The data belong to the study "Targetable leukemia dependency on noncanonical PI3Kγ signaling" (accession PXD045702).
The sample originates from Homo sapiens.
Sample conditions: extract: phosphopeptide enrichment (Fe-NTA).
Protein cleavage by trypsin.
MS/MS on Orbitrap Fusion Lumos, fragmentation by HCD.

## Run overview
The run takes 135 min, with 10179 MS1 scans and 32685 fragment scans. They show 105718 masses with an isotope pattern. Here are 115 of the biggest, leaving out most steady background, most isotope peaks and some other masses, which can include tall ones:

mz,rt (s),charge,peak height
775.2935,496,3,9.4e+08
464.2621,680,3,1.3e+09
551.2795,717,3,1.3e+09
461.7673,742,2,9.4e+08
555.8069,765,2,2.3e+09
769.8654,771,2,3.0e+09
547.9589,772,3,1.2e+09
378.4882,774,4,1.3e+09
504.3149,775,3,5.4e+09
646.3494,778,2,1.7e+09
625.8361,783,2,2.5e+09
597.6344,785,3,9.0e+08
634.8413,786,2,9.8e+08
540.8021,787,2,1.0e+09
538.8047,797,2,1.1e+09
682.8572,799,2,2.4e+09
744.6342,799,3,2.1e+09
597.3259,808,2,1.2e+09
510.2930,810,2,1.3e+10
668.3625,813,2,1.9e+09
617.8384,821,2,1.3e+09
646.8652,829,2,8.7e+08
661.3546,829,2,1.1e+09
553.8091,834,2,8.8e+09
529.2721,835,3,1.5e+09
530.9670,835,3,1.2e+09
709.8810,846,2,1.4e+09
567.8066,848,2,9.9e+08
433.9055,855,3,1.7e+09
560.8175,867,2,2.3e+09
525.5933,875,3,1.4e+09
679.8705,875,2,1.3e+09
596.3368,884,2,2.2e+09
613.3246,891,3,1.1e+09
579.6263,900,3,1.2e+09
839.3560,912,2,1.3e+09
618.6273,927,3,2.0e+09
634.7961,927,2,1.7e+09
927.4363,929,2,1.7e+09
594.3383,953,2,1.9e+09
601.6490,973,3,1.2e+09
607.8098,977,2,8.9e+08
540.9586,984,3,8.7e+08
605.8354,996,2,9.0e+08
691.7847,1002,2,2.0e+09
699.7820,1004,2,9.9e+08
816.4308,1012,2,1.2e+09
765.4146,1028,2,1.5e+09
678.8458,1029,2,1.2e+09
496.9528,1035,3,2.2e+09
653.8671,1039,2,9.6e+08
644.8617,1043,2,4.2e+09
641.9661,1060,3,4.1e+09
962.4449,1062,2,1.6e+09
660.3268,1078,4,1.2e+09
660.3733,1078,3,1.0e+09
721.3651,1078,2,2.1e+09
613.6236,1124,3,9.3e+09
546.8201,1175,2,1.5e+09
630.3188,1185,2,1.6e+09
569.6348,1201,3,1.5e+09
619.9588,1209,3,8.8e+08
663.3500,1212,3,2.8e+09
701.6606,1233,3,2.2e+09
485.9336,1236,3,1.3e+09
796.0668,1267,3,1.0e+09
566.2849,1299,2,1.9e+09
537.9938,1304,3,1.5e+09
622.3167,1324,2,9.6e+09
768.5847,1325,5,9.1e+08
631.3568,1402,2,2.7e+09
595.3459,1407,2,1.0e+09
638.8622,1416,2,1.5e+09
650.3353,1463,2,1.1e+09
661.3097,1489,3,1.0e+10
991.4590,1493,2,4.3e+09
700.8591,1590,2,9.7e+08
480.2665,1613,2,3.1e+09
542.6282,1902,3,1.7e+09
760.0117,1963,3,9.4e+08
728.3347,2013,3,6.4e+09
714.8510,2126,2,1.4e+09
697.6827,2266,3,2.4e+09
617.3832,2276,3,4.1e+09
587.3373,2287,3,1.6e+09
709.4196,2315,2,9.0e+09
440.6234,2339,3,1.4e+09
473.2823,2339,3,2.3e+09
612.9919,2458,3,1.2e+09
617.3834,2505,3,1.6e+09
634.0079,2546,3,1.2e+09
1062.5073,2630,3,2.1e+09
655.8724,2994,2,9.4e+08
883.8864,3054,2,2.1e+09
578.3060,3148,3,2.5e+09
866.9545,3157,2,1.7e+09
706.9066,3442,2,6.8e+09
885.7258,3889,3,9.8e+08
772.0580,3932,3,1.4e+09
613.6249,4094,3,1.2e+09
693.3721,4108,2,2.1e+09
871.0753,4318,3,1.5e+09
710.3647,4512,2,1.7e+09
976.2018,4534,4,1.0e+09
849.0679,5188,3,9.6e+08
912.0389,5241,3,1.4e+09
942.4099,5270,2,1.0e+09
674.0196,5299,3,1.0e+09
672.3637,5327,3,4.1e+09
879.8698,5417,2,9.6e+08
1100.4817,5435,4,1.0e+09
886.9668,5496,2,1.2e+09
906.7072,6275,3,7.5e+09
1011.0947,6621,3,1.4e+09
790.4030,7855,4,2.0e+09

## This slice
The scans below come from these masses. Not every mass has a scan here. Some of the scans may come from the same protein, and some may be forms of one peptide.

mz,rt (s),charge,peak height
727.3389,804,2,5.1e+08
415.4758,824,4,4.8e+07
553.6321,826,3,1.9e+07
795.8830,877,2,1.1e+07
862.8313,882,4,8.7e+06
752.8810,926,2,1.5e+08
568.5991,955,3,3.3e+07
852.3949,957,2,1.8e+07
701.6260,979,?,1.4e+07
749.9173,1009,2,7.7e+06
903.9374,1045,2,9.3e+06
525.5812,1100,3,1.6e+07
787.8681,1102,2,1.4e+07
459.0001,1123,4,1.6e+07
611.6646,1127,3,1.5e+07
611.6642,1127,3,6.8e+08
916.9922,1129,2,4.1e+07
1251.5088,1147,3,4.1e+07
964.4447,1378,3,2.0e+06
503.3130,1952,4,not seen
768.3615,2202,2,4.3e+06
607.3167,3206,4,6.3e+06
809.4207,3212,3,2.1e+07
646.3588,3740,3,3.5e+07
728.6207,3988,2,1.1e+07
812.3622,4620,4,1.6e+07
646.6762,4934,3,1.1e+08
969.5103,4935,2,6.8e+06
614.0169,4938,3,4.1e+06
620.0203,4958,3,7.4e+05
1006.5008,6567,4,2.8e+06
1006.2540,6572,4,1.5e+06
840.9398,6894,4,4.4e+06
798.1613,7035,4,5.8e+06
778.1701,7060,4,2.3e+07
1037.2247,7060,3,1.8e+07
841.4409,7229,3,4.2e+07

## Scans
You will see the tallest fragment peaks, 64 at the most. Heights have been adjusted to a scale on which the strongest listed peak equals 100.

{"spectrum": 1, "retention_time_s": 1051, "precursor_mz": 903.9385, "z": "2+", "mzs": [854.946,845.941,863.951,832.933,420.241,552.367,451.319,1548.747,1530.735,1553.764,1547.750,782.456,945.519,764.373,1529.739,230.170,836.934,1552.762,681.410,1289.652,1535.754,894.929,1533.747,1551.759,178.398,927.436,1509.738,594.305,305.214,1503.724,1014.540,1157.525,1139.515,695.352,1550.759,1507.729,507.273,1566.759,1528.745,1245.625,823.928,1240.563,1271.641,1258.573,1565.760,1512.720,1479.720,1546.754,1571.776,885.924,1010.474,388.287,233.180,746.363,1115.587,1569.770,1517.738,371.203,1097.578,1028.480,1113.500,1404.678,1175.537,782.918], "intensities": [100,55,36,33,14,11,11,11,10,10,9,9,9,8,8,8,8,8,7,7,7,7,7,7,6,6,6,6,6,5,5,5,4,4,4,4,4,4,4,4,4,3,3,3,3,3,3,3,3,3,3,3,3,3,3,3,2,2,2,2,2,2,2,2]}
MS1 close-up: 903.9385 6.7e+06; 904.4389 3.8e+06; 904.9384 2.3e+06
Candidate: (tmtpro)-DSSTS(ph)YTETK(tmtpro) - 99%
Source protein: Apoptotic chromatin condensation inducer in the nucleus (ACIN1, Q9UKV3)
Fragment matches: whole tag (305.214), b1 (420.241), y1 (451.319), b2 (507.273), y2 (552.367), b3 (594.305), y3 (681.410), b4 (695.352), b5-H3PO4 (764.373), y4 (782.456), prec-H3PO4^2 (854.946), prec-H2O^2 (894.929), b6-H3PO4 (927.436), y5 (945.519), y6-H3PO4 (1014.540), b7-H3PO4 (1028.480), y7-H3PO4 (1115.587), b8-H3PO4 (1157.525), b9-H3PO4 (1258.573), y9-H3PO4 (1289.652)

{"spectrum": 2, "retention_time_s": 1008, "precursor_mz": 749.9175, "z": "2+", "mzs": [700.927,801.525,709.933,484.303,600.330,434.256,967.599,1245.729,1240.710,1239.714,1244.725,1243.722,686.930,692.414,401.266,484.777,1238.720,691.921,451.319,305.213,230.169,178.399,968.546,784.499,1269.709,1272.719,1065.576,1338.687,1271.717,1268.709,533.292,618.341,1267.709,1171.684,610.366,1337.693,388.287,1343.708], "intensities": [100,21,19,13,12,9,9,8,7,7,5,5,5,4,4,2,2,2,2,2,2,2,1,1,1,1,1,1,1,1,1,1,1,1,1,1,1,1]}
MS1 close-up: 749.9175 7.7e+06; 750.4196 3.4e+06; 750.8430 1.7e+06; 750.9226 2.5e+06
Candidate: (tmtpro)-EPS(ph)PPRK(tmtpro) - 90%
Source protein: Zinc finger C3H1 domain-containing protein (ZFC3H1, O60293)
Fragment matches: whole tag (305.213), y4^2 (401.266), b1 (434.256), y1 (451.319), y6-H3PO4^2 (484.303), y6^2 (533.292), b3-H3PO4 (600.330), prec-H3PO4^2 (700.927), y4-NH3 (784.499), y4 (801.525), y6-H3PO4 (967.599), y6 (1065.576)

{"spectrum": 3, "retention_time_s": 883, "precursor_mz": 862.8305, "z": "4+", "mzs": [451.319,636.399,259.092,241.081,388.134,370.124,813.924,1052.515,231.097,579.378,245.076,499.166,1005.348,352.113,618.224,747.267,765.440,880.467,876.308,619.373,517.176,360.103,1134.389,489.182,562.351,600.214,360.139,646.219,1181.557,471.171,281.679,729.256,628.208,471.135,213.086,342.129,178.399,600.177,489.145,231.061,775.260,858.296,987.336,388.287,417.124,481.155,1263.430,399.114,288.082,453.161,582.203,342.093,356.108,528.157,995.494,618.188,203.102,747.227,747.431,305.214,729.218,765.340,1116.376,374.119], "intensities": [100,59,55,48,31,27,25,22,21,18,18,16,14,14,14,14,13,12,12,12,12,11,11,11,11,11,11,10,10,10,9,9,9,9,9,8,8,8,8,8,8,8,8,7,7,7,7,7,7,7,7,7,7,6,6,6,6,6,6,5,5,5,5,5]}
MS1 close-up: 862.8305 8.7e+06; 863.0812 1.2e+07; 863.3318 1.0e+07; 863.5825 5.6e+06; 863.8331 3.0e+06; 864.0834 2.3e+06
Candidate: TEEEEEEEEEEEEDDEEEEGDDEGQK(tmtpro) - 99%
Source protein: Apoptotic chromatin condensation inducer in the nucleus (ACIN1, Q9UKV3)
Fragment matches: a2 (203.102), b2-H2O (213.086), int DD (231.061), b2 (231.097), int EE-H2O (241.081), int ED (245.076), int EE (259.092), y2-NH3^2 (281.679), int GDD (288.082), whole tag (305.214), int EDD-H2O (342.093), b3-H2O (342.129), int EED-H2O (356.108), int EDD (360.103), b3 (360.139), int EEE-H2O (370.124), int EED (374.119), int EEE (388.134), int EGDD (417.124), y1 (451.319), b4-H2O (471.171), int EEDD (489.145), b4 (489.182), int EEEE (517.176), y2-NH3 (562.351), y2 (579.378), b5-H2O (600.214), b5 (618.224), y3-NH3 (619.373), y3 (636.399), b6-H2O (729.256), b6 (747.267), y4-H2O (747.431), y4 (765.440), b7-H2O (858.296), b7 (876.308), y5 (880.467), b8-H2O (987.336), y6 (995.494), b8 (1005.348), y7 (1052.515), b9-H2O (1116.376), b9 (1134.389), y8 (1181.557), b10 (1263.430)

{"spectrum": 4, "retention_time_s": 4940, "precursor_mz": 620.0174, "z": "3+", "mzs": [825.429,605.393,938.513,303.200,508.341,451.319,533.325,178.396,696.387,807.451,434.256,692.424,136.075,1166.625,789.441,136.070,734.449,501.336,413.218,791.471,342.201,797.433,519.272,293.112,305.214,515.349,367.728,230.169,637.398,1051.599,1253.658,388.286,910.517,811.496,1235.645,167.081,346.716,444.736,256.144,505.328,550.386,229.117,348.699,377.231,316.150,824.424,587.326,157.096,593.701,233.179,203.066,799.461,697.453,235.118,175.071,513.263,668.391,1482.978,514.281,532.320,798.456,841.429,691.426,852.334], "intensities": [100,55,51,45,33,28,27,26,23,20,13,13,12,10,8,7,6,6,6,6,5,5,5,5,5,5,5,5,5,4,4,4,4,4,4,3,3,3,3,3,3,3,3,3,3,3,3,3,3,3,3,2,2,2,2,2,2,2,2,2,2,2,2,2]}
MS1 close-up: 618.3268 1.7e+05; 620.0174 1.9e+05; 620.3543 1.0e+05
Candidate: (tmtpro)-EVYELLDSPGK(tmtpro) - 99%
Source protein: Bifunctional phosphoribosylaminoimidazole carboxylase/phosphoribosylaminoimidazole succinocarboxamide synthetase (PAICS, P22234)
Fragment matches: imm. Y (136.075), int DS-CO (175.071), int DS (203.066), int LD (229.117), int YE (293.112), y3^2 (303.200), whole tag (305.214), int LDS (316.150), int LLD (342.201), y4^2 (346.716), b1 (434.256), y1 (451.319), a2 (505.328), y2 (508.341), b2 (533.325), y3 (605.393), a3 (668.391), y4 (692.424), b3 (696.387), y5-H2O (789.441), a4 (797.433), y5 (807.451), b4 (825.429), a5 (910.517), b5 (938.513), b6 (1051.599), b7 (1166.625), b8-H2O (1235.645), b8 (1253.658)

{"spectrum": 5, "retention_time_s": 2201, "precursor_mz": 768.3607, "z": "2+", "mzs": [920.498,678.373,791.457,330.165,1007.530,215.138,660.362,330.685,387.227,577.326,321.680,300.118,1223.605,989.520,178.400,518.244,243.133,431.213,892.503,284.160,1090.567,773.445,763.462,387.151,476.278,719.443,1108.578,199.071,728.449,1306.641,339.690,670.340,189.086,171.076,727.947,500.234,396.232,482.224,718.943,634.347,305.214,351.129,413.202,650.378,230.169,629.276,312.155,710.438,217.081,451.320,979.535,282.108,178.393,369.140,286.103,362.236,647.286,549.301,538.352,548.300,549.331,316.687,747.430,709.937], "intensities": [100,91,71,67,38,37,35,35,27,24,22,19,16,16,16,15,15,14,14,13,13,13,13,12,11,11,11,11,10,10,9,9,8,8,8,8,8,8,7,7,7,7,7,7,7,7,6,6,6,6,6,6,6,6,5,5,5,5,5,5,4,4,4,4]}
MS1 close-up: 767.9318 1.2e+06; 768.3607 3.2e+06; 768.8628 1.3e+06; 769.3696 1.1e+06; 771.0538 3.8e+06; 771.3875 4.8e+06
Candidate: (tmtpro)-GNTTLESTDT(ph)L - 99%
Source protein: P2Y purinoceptor 14 (P2RY14, Q15391)
Fragment matches: int ST-H2O (171.076), int ST (189.086), int ES-H2O (199.071), y2-H3PO4 (215.138), int ES (217.081), int LE (243.133), whole tag (305.214), y3-H3PO4 (330.165), b1 (362.236), y4-H3PO4 (431.213), b2 (476.278), y5-H3PO4 (518.244), a3 (549.331), b3 (577.326), y6-H3PO4 (647.286), a4 (650.378), b4-H2O (660.362), b4 (678.373), a5 (763.462), b5-H2O (773.445), b5 (791.457), a6 (892.503), b6 (920.498), a7 (979.535), b7-H2O (989.520), b7 (1007.530), b8-H2O (1090.567), b8 (1108.578), b9 (1223.605), b10-H3PO4 (1306.641)

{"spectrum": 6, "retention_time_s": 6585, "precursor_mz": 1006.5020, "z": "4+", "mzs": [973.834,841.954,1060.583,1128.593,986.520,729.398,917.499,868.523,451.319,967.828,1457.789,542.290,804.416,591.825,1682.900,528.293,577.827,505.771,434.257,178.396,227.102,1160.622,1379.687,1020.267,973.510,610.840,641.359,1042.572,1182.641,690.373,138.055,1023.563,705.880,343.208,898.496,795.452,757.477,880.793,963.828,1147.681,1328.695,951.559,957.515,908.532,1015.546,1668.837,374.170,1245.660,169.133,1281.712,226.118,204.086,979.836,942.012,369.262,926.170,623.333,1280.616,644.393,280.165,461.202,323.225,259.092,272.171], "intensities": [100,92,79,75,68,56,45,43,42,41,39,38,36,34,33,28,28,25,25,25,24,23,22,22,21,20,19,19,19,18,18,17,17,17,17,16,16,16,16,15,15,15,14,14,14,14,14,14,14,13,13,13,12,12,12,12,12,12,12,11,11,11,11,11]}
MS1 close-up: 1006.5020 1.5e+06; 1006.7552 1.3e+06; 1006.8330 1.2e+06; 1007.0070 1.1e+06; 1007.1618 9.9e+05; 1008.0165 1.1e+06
Candidate: (tmtpro)-EQQNIS(ph)PVVEEEPEFSLPQPSLHDLTQDK(tmtpro) selected as M+1 - 99%
Source protein: Zinc finger C3H1 domain-containing protein (ZFC3H1, O60293)
Fragment matches: int PQ (226.118), int EP (227.102), int EE (259.092), int PEF (374.170), b1 (434.257), y1 (451.319), int PEFS (461.202), b3 (690.373), y10^2 (729.398), y4 (795.452), b4 (804.416), y12^2 (841.954), y13^2 (898.496), y5 (908.532), b5 (917.499), y14^2 (942.012), b6-H3PO4 (986.520), y15^2 (1015.546), y6 (1023.563), y17^2 (1128.593), y7 (1160.622), b8-H3PO4 (1182.641), b8 (1280.616), b9-H3PO4 (1281.712), b9 (1379.687), y10 (1457.789), b12-H3PO4 (1668.837), y12 (1682.900)

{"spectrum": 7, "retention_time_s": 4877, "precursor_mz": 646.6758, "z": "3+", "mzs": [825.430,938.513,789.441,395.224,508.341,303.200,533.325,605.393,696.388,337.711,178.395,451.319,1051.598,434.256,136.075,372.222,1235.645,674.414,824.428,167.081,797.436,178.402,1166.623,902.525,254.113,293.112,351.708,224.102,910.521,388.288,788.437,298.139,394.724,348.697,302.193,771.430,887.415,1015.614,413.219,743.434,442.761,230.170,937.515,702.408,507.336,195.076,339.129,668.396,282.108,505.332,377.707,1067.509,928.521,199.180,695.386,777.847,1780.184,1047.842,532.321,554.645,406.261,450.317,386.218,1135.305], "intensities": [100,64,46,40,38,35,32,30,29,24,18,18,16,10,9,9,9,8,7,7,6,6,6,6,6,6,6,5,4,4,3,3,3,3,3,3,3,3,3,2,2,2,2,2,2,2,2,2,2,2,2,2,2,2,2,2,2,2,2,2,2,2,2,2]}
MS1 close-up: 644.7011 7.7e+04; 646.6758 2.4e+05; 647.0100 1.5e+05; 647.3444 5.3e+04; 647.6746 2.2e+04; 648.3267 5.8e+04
Against scan 4, the neutral mass is about 79.98 Da heavier. Shared peaks include scan 4's b4, b5, b6, b7, y1, y2, y3 and y3^2. Moved by the same mass: that scan's y5 to 887.415.
Candidate: (tmtpro)-EVYELLDS(ph)PGK(tmtpro) - 99%
Source protein: Bifunctional phosphoribosylaminoimidazole carboxylase/phosphoribosylaminoimidazole succinocarboxamide synthetase (PAICS, P22234)
Fragment matches: imm. Y (136.075), int YE (293.112), y3^2 (303.200), y4-H3PO4^2 (337.711), y5-H3PO4^2 (395.224), a1 (406.261), b1 (434.256), y1 (451.319), a2 (505.332), y2 (508.341), b2 (533.325), y3 (605.393), a3 (668.396), y4-H3PO4 (674.414), b3 (696.388), y5-H3PO4 (789.441), a4 (797.436), b4 (825.430), y5 (887.415), y6-H3PO4 (902.525), a5 (910.521), b5 (938.513), y7-H3PO4 (1015.614), b6 (1051.598), b7 (1166.623), b8-H3PO4 (1235.645)

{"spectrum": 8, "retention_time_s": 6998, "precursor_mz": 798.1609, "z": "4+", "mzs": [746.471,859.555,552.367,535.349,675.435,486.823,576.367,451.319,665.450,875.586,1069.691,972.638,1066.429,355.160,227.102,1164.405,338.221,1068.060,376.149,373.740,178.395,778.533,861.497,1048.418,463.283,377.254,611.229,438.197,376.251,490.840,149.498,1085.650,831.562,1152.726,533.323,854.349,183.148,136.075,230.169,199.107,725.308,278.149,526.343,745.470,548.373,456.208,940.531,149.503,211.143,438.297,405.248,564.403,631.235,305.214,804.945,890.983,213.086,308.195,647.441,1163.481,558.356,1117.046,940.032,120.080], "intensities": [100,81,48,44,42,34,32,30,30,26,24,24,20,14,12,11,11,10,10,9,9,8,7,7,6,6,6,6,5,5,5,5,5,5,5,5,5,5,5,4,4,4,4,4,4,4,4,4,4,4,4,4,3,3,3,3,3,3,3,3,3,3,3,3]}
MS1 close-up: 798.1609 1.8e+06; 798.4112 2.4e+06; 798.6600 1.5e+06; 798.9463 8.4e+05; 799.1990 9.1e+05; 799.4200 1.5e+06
Candidate: (tmtpro)-ASLVALPEQTAS(ph)EEET(ph)PPPLLTK(tmtpro) - 55%; alternatively (tmtpro)-ASLVALPEQT(ph)ASEEET(ph)PPPLLTK(tmtpro) - 30%; alternatively (tmtpro)-ASLVALPEQT(ph)AS(ph)EEETPPPLLTK(tmtpro) - 10%
Source protein: Apoptotic chromatin condensation inducer in the nucleus (ACIN1, Q9UKV3)
Fragment matches (top candidate): int LP-CO (183.148), int PE-CO (199.107), int LP (211.143), int PE (227.102), whole tag (305.214), int PPL (308.195), int PEQ (355.160), b1 (376.251), int PPPL (405.248), y5^2 (438.297), y1 (451.319), int PEQT (456.208), b2 (463.283), y6^2 (486.823), y7-H2O^2 (526.343), y7^2 (535.349), a3 (548.373), y2 (552.367), b3-H2O (558.356), b3 (576.367), y3-H2O (647.441), y3 (665.450), b4 (675.435), b5 (746.471), y4 (778.533), a6 (831.562), b6 (859.555), y5 (875.586), y6 (972.638), y7 (1069.691), b8 (1085.650), y17-H3PO4^2 (1117.046), y8-H3PO4 (1152.726)

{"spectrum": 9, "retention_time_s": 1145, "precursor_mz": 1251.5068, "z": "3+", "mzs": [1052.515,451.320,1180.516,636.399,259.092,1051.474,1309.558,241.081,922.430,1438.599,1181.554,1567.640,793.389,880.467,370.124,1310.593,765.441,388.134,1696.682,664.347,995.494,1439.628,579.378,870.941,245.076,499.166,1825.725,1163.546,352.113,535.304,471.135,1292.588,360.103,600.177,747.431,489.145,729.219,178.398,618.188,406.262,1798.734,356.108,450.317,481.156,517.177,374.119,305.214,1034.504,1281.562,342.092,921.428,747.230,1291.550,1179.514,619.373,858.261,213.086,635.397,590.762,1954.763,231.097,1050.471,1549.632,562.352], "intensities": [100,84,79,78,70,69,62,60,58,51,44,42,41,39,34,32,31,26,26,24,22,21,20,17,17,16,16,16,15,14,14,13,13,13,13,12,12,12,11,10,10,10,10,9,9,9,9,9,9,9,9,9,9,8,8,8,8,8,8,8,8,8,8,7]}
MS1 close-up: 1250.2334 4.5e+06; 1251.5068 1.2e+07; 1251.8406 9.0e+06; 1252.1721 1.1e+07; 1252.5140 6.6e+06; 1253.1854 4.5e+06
Compared with scan 3, the neutral mass is about 304.21 Da heavier. Shared peaks include scan 3's y1, y2, y3, y4, y5, y6, y7 and y8. Shifted by that mass: scan 3's b2 to 535.304, b3 to 664.347, b4 to 793.389, b5 to 922.430, b6 to 1051.474.
Candidate: (tmtpro)-TEEEEEEEEEEEEDDEEEEGDDEGQK(tmtpro) - 99%
Source protein: Apoptotic chromatin condensation inducer in the nucleus (ACIN1, Q9UKV3)
Fragment matches: int EE-CO (231.097), int EE-H2O (241.081), int ED (245.076), int EE (259.092), whole tag (305.214), int EDD-H2O (342.092), int EED-H2O (356.108), int EDD (360.103), int EEE-H2O (370.124), int EED (374.119), int EEE (388.134), b1 (406.262), y1 (451.320), int EEDD (489.145), int EEEE (517.177), b2 (535.304), y2-NH3 (562.352), y2 (579.378), y3-NH3 (619.373), y3 (636.399), b3 (664.347), y4-H2O (747.431), y4 (765.441), b4 (793.389), y5 (880.467), b5 (922.430), y6 (995.494), y7-H2O (1034.504), b6 (1051.474), y7 (1052.515), y8-H2O (1163.546), b7 (1180.516), y8 (1181.554), a8 (1281.562), b8-H2O (1291.550), y9-H2O (1292.588), b8 (1309.558), y9 (1310.593), b9 (1438.599), b10-H2O (1549.632), b10 (1567.640), b11 (1696.682), y13 (1798.734), b12 (1825.725), b13 (1954.763)

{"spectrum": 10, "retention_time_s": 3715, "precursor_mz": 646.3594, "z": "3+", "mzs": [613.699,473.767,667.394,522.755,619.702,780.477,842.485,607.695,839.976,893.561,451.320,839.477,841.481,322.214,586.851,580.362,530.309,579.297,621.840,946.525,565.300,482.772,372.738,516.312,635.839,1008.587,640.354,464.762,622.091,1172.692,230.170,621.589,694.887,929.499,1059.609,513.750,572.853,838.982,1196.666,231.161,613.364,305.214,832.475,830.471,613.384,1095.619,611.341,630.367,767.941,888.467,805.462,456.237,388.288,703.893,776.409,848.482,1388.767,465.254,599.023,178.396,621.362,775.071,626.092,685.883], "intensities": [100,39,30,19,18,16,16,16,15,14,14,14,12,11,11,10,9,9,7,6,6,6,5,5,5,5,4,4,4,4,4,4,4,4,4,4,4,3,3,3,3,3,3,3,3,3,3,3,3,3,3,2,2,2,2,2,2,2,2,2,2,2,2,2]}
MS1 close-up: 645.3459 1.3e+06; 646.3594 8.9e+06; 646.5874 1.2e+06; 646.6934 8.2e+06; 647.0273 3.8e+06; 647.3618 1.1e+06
Candidate: (tmtpro)-RIS(ph)TSDILSEK(tmtpro) - 98%
Source protein: Zinc finger C3H1 domain-containing protein (ZFC3H1, O60293)
Fragment matches: b1^2 (231.161), whole tag (305.214), b3-H3PO4^2 (322.214), b4-H3PO4^2 (372.738), y1 (451.320), b5-H2O^2 (456.237), b6-H3PO4^2 (473.767), b6-H2O^2 (513.750), b6^2 (522.755), b7-H3PO4^2 (530.309), b7^2 (579.297), y2 (580.362), b8-H3PO4^2 (586.851), prec-H3PO4^3 (613.699), b9-H3PO4^2 (630.367), b8^2 (635.839), prec-H2O^3 (640.354), y3 (667.394), b10-H3PO4^2 (694.887), y4 (780.477), y5 (893.561), b6-H3PO4 (946.525), y6 (1008.587), b7-H3PO4 (1059.609), y7 (1095.619), b8-H3PO4 (1172.692), y8 (1196.666), b10-H3PO4 (1388.767)

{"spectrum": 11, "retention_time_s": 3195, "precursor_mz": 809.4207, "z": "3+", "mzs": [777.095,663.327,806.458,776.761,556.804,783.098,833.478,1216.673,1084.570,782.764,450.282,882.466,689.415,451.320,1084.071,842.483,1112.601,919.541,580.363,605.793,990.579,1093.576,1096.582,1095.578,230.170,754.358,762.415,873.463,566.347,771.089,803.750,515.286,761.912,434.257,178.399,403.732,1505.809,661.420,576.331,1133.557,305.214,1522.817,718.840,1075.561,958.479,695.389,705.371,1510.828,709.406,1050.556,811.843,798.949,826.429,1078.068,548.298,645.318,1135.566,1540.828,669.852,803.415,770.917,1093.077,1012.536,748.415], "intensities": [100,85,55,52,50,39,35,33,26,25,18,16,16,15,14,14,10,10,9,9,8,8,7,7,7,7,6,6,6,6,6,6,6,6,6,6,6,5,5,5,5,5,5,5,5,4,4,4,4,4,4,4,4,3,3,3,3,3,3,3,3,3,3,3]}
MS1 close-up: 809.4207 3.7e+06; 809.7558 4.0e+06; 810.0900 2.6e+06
Candidate: (tmtpro)-ENDPLRT(ph)PEALPEEK(tmtpro) - 99%
Source protein: Zinc finger C3H1 domain-containing protein (ZFC3H1, O60293)
Fragment matches: whole tag (305.214), y4^2 (403.732), b1 (434.257), y1 (451.320), b6^2 (515.286), b2 (548.298), b7-H3PO4^2 (556.804), y2 (580.363), b7^2 (605.793), b3-H2O (645.318), b3 (663.327), b9-H3PO4^2 (669.852), b10-H3PO4^2 (705.371), y3 (709.406), b9^2 (718.840), b10^2 (754.358), b11-H3PO4^2 (761.912), b11-H3PO4^2 isotope (762.415), prec-H3PO4^3 (776.761), prec-H3PO4^3 isotope (777.095), prec-H2O^3 (803.415), prec-NH3^3 (803.750), y4 (806.458), y12-H3PO4^2 (833.478), b5 (873.463), y12^2 (882.466), y5 (919.541), y6 (990.579), b6-NH3 (1012.536), b7-H3PO4 (1112.601), y8 (1216.673), b11-H3PO4 (1522.817)

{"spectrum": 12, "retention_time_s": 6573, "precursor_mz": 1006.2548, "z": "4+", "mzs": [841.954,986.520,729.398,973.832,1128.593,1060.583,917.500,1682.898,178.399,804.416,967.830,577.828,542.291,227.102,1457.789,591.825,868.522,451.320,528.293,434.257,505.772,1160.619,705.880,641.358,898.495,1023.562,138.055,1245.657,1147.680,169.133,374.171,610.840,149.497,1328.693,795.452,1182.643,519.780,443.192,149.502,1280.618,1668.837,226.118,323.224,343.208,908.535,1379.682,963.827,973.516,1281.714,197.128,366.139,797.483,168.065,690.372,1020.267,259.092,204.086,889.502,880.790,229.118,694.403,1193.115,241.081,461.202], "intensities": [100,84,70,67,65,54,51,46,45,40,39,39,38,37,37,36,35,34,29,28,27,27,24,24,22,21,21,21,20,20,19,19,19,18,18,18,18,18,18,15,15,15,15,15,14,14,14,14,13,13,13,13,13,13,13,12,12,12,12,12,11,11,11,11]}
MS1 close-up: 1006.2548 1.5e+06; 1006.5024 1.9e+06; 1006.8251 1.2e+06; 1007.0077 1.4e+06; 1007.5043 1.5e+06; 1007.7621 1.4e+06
Candidate: (tmtpro)-EQQNIS(ph)PVVEEEPEFSLPQPSLHDLTQDK(tmtpro) - 99%
Source protein: Zinc finger C3H1 domain-containing protein (ZFC3H1, O60293)
Fragment matches: int PV-CO (169.133), int PV (197.128), int PQ (226.118), int EP (227.102), int VE (229.118), int EE-H2O (241.081), int EE (259.092), int PEF (374.171), b1 (434.257), y1 (451.320), int PEFS (461.202), b3 (690.372), y3 (694.403), y10^2 (729.398), y4 (795.452), b4 (804.416), y12^2 (841.954), a5 (889.502), y13^2 (898.495), y5 (908.535), b5 (917.500), b6-H3PO4 (986.520), y6 (1023.562), y17^2 (1128.593), y7 (1160.619), b8-H3PO4 (1182.643), y18^2 (1193.115), b8 (1280.618), b9-H3PO4 (1281.714), b9 (1379.682), y10 (1457.789), b12-H3PO4 (1668.837), y12 (1682.898)

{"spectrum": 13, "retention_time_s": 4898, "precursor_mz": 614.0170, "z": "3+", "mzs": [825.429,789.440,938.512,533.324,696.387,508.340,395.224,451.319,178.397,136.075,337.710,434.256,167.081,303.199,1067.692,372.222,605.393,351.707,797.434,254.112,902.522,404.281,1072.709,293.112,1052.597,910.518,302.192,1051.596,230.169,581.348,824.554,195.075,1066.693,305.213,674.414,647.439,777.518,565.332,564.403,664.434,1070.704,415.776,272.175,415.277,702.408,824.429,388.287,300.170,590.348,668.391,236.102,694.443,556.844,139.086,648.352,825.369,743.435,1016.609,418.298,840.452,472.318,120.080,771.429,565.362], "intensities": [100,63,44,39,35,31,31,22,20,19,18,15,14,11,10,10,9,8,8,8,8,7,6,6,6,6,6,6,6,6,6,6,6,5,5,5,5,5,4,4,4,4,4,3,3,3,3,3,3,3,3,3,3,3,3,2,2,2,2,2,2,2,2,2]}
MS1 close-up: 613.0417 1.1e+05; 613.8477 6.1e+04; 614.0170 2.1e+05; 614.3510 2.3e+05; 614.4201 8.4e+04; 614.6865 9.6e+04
Against scan 4, the neutral mass is about 18.00 Da lighter. Shared peaks include that scan's b3, b4, b5, b6, y1, y2, y3 and y3^2. Shifted by that mass, divided by the ion's charge: that scan's y4 to 674.414, y4^2 to 337.710, y5 to 789.440.
Candidate: (tmtpro)-EVYELLDS(-h2o)PGK(tmtpro) - 90%
Source protein: Bifunctional phosphoribosylaminoimidazole carboxylase/phosphoribosylaminoimidazole succinocarboxamide synthetase (PAICS, P22234)
Fragment matches: imm. Y (136.075), int S(-h2o)P-CO (139.086), int S(-h2o)P (167.081), int YE (293.112), y3^2 (303.199), whole tag (305.213), y4^2 (337.710), y5^2 (395.224), b1 (434.256), y1 (451.319), y2 (508.340), b2 (533.324), y3 (605.393), a3 (668.391), y4 (674.414), b3 (696.387), y5-H2O (771.429), y5 (789.440), a4 (797.434), b4 (825.429), y6 (902.522), a5 (910.518), b5 (938.512), b6 (1051.596), b6 isotope (1052.597)

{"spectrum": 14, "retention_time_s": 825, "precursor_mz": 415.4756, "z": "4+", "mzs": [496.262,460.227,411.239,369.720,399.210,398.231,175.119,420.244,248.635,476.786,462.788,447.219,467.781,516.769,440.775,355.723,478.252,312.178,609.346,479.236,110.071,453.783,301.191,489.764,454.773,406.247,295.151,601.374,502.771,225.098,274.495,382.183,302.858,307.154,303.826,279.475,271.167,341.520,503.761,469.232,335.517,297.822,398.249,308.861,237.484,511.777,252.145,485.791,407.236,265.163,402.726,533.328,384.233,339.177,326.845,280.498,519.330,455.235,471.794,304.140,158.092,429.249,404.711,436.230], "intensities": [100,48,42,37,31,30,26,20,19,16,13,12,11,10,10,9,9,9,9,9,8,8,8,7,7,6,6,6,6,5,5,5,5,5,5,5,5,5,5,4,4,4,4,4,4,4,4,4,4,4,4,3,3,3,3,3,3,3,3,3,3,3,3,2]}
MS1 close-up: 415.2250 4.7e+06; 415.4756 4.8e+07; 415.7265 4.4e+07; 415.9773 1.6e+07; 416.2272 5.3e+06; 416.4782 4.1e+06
Candidate: (tmtpro)-RAS(ph)HTLLPSHR - 98%
Source protein: Apoptotic chromatin condensation inducer in the nucleus (ACIN1, Q9UKV3)
Fragment matches: imm. H (110.071), y1-NH3 (158.092), y1 (175.119), int SH (225.098), y4^2 (248.635), b4^3 (279.475), y2-NH3 (295.151), b3-H3PO4^2 (301.191), y2 (312.178), b4-H3PO4^2 (369.720), y3-NH3 (382.183), y3 (399.210), b5-H3PO4^2 (420.244), b5-H2O^2 (460.227), b5^2 (469.232), b6-H3PO4^2 (476.786), y4-H2O (478.252), y4-NH3 (479.236), y4 (496.262), b6-H2O^2 (516.769), b7-H3PO4^2 (533.328), b3-H3PO4 (601.374), y5 (609.346)

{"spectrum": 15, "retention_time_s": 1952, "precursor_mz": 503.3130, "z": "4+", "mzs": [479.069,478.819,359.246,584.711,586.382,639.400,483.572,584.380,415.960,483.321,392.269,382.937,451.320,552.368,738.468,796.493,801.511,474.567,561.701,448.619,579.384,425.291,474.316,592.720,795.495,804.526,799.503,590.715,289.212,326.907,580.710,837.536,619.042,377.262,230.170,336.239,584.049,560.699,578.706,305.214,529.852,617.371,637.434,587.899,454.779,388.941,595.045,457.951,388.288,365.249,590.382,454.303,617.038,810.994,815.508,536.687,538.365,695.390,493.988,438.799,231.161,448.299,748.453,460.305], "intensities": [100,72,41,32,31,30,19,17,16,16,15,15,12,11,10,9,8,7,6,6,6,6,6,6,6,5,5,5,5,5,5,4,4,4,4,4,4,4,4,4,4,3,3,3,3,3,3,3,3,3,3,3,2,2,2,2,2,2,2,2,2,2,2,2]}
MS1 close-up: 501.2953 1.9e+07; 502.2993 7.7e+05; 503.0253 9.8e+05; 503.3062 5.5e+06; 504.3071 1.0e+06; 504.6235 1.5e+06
Candidate: (tmtpro)-RK(tmtpro)IS(ph)VVSTK(tmtpro) - 99%
Source protein: a variant or close relative of Apoptotic chromatin condensation inducer in the nucleus (ACIN1, Q9UKV3)
Fragment matches: b1^2 (231.161), whole tag (305.214), b3^3 (336.239), b2-NH3^2 (438.799), y1 (451.320), b6^3 (457.951), prec-H3PO4^4 (478.819), prec-H3PO4^4 isotope (479.069), b4-H3PO4^2 (538.365), y2 (552.368), b5-H3PO4^2 (587.899), b6-H3PO4^2 (637.434), y3 (639.400), y4 (738.468), y5 (837.536)

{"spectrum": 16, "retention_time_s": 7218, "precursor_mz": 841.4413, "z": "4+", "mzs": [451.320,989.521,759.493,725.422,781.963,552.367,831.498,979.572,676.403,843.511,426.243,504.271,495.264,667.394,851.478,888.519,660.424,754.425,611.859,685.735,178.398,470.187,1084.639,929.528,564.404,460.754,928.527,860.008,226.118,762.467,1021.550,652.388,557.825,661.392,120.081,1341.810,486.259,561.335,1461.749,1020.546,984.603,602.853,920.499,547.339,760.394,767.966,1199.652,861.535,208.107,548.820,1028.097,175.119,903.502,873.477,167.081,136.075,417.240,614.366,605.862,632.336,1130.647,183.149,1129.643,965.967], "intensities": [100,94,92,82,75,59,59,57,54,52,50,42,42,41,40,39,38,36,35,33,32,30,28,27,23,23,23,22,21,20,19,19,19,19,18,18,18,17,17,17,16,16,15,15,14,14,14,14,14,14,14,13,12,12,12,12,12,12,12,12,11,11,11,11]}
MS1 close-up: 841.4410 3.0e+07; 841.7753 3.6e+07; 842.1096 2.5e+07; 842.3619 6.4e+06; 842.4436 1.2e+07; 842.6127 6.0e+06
Candidate: (tmtpro)-ELLVS(ph)QHTVQLVGGLSPLSS(ph)PSDTK(tmtpro) selected as M+2 - 80%; alternatively (tmtpro)-ELLVSQHT(ph)VQLVGGLSPLSS(ph)PSDTK(tmtpro) selected as M+2 - 5%
Source protein: Apoptotic chromatin condensation inducer in the nucleus (ACIN1, Q9UKV3)
Fragment matches (top candidate): y5-H2O^2 (417.240), y5^2 (426.243), y1 (451.320), y6-H3PO4^2 (460.754), y7-H3PO4^2 (504.271), b2 (547.339), y2 (552.367), b3 (660.424), y3 (667.394), y4 (754.425), b4 (759.493), b10^2 (760.394), y5 (851.478), y6-H3PO4 (920.499)

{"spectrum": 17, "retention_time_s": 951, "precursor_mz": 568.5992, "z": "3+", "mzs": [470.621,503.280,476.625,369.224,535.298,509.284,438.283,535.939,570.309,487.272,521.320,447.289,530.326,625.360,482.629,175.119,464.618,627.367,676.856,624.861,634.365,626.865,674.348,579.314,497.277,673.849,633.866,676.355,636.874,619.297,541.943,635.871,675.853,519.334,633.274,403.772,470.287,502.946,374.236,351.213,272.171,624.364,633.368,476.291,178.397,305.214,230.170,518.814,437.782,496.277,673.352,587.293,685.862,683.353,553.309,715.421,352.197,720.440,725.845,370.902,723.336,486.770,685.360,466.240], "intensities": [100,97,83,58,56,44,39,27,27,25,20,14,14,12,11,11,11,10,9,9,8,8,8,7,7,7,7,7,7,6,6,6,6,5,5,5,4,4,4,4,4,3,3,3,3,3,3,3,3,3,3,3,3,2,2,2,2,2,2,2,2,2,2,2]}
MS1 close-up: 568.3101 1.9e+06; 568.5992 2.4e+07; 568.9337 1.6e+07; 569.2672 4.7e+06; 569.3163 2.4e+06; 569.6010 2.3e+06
Candidate: (tmtpro)-S(ph)K(tmtpro)S(ph)PS(ph)PPR - 99%
Source protein: Apoptotic chromatin condensation inducer in the nucleus (ACIN1, Q9UKV3)
Fragment matches: y1 (175.119), y2 (272.171), whole tag (305.214), y3-H2O (351.213), y3-NH3 (352.197), y3 (369.224), b2-H3PO4^2 (403.772), b3-H3PO4^2 (487.272), y5-H3PO4 (535.298), prec-H3PO4^3 (535.939), b5-H3PO4^2 (619.297), y5 (633.274)

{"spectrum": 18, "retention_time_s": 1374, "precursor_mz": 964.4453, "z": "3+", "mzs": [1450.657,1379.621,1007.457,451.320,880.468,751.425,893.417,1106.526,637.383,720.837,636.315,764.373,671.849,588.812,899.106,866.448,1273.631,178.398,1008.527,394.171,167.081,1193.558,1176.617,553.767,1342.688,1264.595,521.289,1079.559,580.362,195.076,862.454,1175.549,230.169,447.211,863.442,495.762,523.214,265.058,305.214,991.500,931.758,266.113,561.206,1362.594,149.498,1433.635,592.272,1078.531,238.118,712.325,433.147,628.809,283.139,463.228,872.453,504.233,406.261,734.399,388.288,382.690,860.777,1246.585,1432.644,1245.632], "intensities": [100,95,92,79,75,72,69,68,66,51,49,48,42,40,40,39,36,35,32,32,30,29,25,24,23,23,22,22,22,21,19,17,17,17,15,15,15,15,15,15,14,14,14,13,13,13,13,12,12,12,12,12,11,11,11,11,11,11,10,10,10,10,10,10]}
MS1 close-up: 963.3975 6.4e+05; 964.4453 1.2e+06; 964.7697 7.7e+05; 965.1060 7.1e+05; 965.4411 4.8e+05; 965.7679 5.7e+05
Candidate: (tmtpro)-TDDQENVSADAPS(ph)PAQENGEK(tmtpro) selected as M+1 - 99%
Source protein: Nuclear prelamin A recognition factor (NARF, Q9UHQ1)
Fragment matches: int PS(ph) (265.058), whole tag (305.214), b1 (406.261), int APS(ph)P (433.147), y1 (451.320), y6-H2O^2 (495.762), b2 (521.289), int PS(ph)PAQ (561.206), y2 (580.362), y8^2 (588.812), b3 (636.315), y3 (637.383), y10-H3PO4^2 (671.849), y10-NH3^2 (712.325), y10^2 (720.837), y4-NH3 (734.399), y4 (751.425), b4 (764.373), y5-H2O (862.454), y5-NH3 (863.442), y5 (880.468), b5 (893.417), y6-NH3 (991.500), b6 (1007.457), y6 (1008.527), a7 (1078.531), y7 (1079.559), b7 (1106.526), b8-H2O (1175.549), y8 (1176.617), b8 (1193.558), y9-H3PO4 (1245.632), b9-H2O (1246.585), b9 (1264.595), y10-H3PO4 (1342.688), b10-NH3 (1362.594), b10 (1379.621), b11-H2O (1432.644), b11-NH3 (1433.635), b11 (1450.657)

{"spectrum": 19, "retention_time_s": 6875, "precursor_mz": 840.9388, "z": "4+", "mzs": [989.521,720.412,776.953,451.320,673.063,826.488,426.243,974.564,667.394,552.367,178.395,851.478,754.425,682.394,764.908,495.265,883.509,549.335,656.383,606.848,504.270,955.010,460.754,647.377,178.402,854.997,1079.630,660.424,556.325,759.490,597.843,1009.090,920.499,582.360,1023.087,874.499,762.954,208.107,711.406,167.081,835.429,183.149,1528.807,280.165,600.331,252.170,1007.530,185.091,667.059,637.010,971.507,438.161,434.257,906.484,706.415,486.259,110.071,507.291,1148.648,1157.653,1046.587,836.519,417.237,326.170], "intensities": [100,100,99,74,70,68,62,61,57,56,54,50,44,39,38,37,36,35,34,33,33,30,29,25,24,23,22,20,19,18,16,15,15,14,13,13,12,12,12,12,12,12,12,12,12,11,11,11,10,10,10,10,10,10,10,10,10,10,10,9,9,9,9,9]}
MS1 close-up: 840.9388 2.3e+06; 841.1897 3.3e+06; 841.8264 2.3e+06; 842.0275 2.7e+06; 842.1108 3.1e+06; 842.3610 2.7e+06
Candidate: (tmtpro)-ELLVSQHTVQLVGGLS(ph)PLSS(ph)PSDTK(tmtpro) - 99%
Source protein: Apoptotic chromatin condensation inducer in the nucleus (ACIN1, Q9UKV3)
Fragment matches: imm. H (110.071), int PS-H2O (167.081), int PS (185.091), y5-H2O^2 (417.237), y5^2 (426.243), b1 (434.257), y1 (451.320), y6-H3PO4^2 (460.754), y7-H3PO4^2 (504.270), y2 (552.367), b7^2 (556.325), b8-H2O^2 (597.843), b8^2 (606.848), b9-H2O^2 (647.377), b9^2 (656.383), b3 (660.424), y3 (667.394), b10-H2O^2 (711.406), b10^2 (720.412), y4 (754.425), b4 (759.490), b11^2 (776.953), b12^2 (826.488), y5 (851.478), b13^2 (854.997), b14-H2O^2 (874.499), b14^2 (883.509), y6-H3PO4 (920.499), b16-H3PO4^2 (974.564), y7-H3PO4 (1007.530), b17-H3PO4^2 (1023.087), b18-H3PO4^2 (1079.630)

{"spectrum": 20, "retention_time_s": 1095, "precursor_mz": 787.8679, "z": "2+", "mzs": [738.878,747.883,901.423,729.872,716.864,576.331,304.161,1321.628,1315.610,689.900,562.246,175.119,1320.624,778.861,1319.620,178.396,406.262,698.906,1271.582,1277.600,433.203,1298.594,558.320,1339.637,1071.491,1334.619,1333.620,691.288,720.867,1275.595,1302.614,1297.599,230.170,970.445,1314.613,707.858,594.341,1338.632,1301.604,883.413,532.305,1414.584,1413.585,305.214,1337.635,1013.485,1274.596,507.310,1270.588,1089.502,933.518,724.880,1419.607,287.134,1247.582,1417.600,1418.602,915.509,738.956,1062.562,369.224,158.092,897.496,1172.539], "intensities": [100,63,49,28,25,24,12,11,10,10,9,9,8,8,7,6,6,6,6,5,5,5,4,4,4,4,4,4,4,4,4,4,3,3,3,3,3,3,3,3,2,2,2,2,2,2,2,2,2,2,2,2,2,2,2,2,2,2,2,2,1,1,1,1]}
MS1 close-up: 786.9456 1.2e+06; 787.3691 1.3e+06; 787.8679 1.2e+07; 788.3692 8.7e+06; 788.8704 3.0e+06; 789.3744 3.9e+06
Candidate: (tmtpro)-TTS(ph)PLEEEER - 99%
Source protein: Apoptotic chromatin condensation inducer in the nucleus (ACIN1, Q9UKV3)
Fragment matches: y1-NH3 (158.092), y1 (175.119), y2-NH3 (287.134), y2 (304.161), whole tag (305.214), b1 (406.262), y3 (433.203), b2 (507.310), y4 (562.246), b3-H3PO4 (576.331), y5 (691.288), prec-H3PO4^2 (738.878), prec-H2O^2 (778.861), y7-H2O (883.413), y7 (901.423), b6-H3PO4 (915.509), y8-H3PO4 (970.445), b6 (1013.485), y9-H3PO4 (1071.491), b8 (1271.582)

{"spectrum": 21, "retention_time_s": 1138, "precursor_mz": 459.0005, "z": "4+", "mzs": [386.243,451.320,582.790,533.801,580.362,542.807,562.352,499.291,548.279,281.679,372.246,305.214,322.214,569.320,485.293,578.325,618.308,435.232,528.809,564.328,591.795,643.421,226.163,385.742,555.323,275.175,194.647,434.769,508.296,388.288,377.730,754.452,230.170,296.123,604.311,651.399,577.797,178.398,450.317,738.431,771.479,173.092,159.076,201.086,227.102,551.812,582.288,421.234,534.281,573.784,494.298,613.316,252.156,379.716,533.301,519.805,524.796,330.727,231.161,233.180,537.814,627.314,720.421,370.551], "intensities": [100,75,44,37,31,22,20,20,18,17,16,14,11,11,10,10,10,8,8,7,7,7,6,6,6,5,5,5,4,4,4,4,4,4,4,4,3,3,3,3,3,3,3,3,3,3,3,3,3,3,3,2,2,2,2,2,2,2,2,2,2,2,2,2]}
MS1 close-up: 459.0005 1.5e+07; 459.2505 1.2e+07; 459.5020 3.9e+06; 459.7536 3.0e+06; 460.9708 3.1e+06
Candidate: (tmtpro)-RLS(ph)QPESAEK(tmtpro) - 99%
Source protein: Apoptotic chromatin condensation inducer in the nucleus (ACIN1, Q9UKV3)
Fragment matches: int SA (159.076), int AE-CO (173.092), int AE (201.086), y1^2 (226.163), int PE (227.102), b1^2 (231.161), y2-H2O^2 (281.679), whole tag (305.214), b3-H3PO4^2 (322.214), b4-H3PO4^2 (386.243), b5-H3PO4^2 (434.769), b4^2 (435.232), y1 (451.320), b6-H3PO4^2 (499.291), b7-H3PO4^2 (542.807), b6^2 (548.279), y2-H2O (562.352), b8-H3PO4^2 (578.325), y2 (580.362), b7-H2O^2 (582.790), b7^2 (591.795), b8-H2O^2 (618.308), b8^2 (627.314), b3-H3PO4 (643.421), y3 (651.399), y4-H2O (720.421), y4 (738.431), b4-H3PO4 (771.479)

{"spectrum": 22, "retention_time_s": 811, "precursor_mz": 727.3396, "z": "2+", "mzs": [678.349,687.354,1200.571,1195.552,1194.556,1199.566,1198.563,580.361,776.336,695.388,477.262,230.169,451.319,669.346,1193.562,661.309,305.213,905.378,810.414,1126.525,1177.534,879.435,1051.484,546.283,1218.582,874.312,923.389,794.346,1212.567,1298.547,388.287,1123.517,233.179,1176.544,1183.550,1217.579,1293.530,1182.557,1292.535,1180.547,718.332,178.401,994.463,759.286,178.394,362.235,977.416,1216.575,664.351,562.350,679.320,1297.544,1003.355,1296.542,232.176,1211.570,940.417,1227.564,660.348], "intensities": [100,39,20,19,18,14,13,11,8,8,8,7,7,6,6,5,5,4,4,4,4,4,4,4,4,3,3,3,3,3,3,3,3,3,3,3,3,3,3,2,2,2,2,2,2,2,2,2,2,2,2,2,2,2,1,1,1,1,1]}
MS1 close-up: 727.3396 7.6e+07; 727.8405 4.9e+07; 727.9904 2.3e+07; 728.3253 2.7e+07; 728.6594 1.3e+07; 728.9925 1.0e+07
Candidate: (tmtpro)-GDS(ph)DDEK(tmtpro) - 99%
Source protein: Apoptotic chromatin condensation inducer in the nucleus (ACIN1, Q9UKV3)
Fragment matches: whole tag (305.213), b1 (362.235), y1 (451.319), b2 (477.262), b3-H3PO4 (546.283), y2-H2O (562.350), y2 (580.361), b4-H3PO4 (661.309), prec-H3PO4^2 (678.349), y3 (695.388), prec-H2O^2 (718.332), b4 (759.286), b5-H3PO4 (776.336), y4 (810.414), b5 (874.312), y5-H3PO4 (879.435), b6-H3PO4 (905.378), y5 (977.416), y6-H3PO4 (994.463), b6 (1003.355)

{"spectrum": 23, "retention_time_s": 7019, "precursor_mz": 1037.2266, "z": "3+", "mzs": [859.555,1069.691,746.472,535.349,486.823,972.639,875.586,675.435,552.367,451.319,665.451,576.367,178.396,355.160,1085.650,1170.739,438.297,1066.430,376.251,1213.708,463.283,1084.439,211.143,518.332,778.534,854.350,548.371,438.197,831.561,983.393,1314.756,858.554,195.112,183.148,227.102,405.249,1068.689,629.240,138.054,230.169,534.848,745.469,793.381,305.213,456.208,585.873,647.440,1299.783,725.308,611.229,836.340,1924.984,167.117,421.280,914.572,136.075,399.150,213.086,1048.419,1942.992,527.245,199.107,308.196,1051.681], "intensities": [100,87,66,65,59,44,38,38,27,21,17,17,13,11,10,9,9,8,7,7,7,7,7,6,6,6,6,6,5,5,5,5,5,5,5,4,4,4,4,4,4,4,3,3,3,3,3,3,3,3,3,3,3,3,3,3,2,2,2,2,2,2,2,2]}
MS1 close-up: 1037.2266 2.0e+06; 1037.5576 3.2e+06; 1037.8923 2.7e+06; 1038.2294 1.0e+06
Candidate: (tmtpro)-ASLVALPEQTAS(ph)EEETPPPLLTK(tmtpro) - 95%
Source protein: Apoptotic chromatin condensation inducer in the nucleus (ACIN1, Q9UKV3)
Fragment matches: int PP-CO (167.117), int LP-CO (183.148), int PP (195.112), int TP (199.107), int LP (211.143), int PE (227.102), whole tag (305.213), int PPL (308.196), int PEQ (355.160), b1 (376.251), int PPPL (405.249), int PPLL (421.280), y5^2 (438.297), y1 (451.319), int PEQT (456.208), b2 (463.283), y6^2 (486.823), int PPPLL (518.332), int PEQTA (527.245), y7^2 (535.349), a3 (548.371), y2 (552.367), b3 (576.367), y8^2 (585.873), y3-H2O (647.440), y3 (665.451), b4 (675.435), b5 (746.472), y4 (778.534), a6 (831.561), y5-NH3 (858.554), b6 (859.555), y5 (875.586), y6 (972.639), y7-H2O (1051.681), y7 (1069.691), b8 (1085.650), y8 (1170.739), b9 (1213.708), y9 (1299.783), b10 (1314.756), b16-H3PO4 (1942.992)

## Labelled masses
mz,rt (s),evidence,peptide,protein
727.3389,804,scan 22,(tmtpro)-GDS(ph)DDEK(tmtpro),ACIN1
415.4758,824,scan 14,(tmtpro)-RAS(ph)HTLLPSHR,ACIN1
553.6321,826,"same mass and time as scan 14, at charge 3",(tmtpro)-RAS(ph)HTLLPSHR,ACIN1
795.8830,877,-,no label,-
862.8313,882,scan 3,TEEEEEEEEEEEEDDEEEEGDDEGQK(tmtpro),ACIN1
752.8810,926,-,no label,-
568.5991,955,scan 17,(tmtpro)-S(ph)K(tmtpro)S(ph)PS(ph)PPR,ACIN1
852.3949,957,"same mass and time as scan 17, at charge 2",(tmtpro)-S(ph)K(tmtpro)S(ph)PS(ph)PPR,ACIN1
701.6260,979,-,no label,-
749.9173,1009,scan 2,(tmtpro)-EPS(ph)PPRK(tmtpro),ZFC3H1
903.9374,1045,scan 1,(tmtpro)-DSSTS(ph)YTETK(tmtpro),ACIN1
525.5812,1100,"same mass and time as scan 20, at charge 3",(tmtpro)-TTS(ph)PLEEEER,ACIN1
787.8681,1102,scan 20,(tmtpro)-TTS(ph)PLEEEER,ACIN1
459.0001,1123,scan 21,(tmtpro)-RLS(ph)QPESAEK(tmtpro),ACIN1
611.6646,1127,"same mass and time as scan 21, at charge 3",(tmtpro)-RLS(ph)QPESAEK(tmtpro),ACIN1
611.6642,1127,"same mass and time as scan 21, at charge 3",(tmtpro)-RLS(ph)QPESAEK(tmtpro),ACIN1
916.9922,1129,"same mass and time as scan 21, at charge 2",(tmtpro)-RLS(ph)QPESAEK(tmtpro),ACIN1
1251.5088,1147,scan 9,(tmtpro)-TEEEEEEEEEEEEDDEEEEGDDEGQK(tmtpro),ACIN1
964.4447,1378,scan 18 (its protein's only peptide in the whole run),(tmtpro)-TDDQENVSADAPS(ph)PAQENGEK(tmtpro) selected as M+1,NARF (rests on one peptide)
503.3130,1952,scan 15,(tmtpro)-RK(tmtpro)IS(ph)VVSTK(tmtpro),a variant or close relative of ACIN1
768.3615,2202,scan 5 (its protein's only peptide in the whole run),(tmtpro)-GNTTLESTDT(ph)L,P2RY14 (rests on one peptide)
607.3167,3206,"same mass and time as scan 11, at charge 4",(tmtpro)-ENDPLRT(ph)PEALPEEK(tmtpro),ZFC3H1
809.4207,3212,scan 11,(tmtpro)-ENDPLRT(ph)PEALPEEK(tmtpro),ZFC3H1
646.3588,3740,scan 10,(tmtpro)-RIS(ph)TSDILSEK(tmtpro),ZFC3H1
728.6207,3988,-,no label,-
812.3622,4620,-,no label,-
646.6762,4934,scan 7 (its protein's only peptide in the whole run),(tmtpro)-EVYELLDS(ph)PGK(tmtpro),PAICS (rests on one peptide)
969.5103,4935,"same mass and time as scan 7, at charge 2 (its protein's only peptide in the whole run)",(tmtpro)-EVYELLDS(ph)PGK(tmtpro),PAICS (rests on one peptide)
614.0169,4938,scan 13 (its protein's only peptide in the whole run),(tmtpro)-EVYELLDS(-h2o)PGK(tmtpro),PAICS (rests on one peptide)
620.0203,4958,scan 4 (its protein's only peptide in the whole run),(tmtpro)-EVYELLDSPGK(tmtpro),PAICS (rests on one peptide)
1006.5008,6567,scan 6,(tmtpro)-EQQNIS(ph)PVVEEEPEFSLPQPSLHDLTQDK(tmtpro) selected as M+1,ZFC3H1
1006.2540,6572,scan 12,(tmtpro)-EQQNIS(ph)PVVEEEPEFSLPQPSLHDLTQDK(tmtpro),ZFC3H1
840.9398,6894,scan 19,(tmtpro)-ELLVSQHTVQLVGGLS(ph)PLSS(ph)PSDTK(tmtpro),ACIN1
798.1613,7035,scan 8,(tmtpro)-ASLVALPEQTAS(ph)EEET(ph)PPPLLTK(tmtpro) (site uncertain),ACIN1
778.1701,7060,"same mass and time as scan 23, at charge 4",(tmtpro)-ASLVALPEQTAS(ph)EEETPPPLLTK(tmtpro),ACIN1
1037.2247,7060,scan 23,(tmtpro)-ASLVALPEQTAS(ph)EEETPPPLLTK(tmtpro),ACIN1
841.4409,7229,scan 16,(tmtpro)-ELLVS(ph)QHTVQLVGGLSPLSS(ph)PSDTK(tmtpro) selected as M+2 (site uncertain),ACIN1

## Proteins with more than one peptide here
- Scans 1, 3, 8, 9, 14, 15, 16, 17, 19, 20, 21, 22 and 23: 10 peptides of Apoptotic chromatin condensation inducer in the nucleus (ACIN1, Q9UKV3) or of its close relatives.
- Scans 2, 6, 10, 11 and 12: 4 peptides of Zinc finger C3H1 domain-containing protein (ZFC3H1, O60293). These scans cover residues 192-198, 350-360, 760-774 and 993-1021 of its 1989 residues.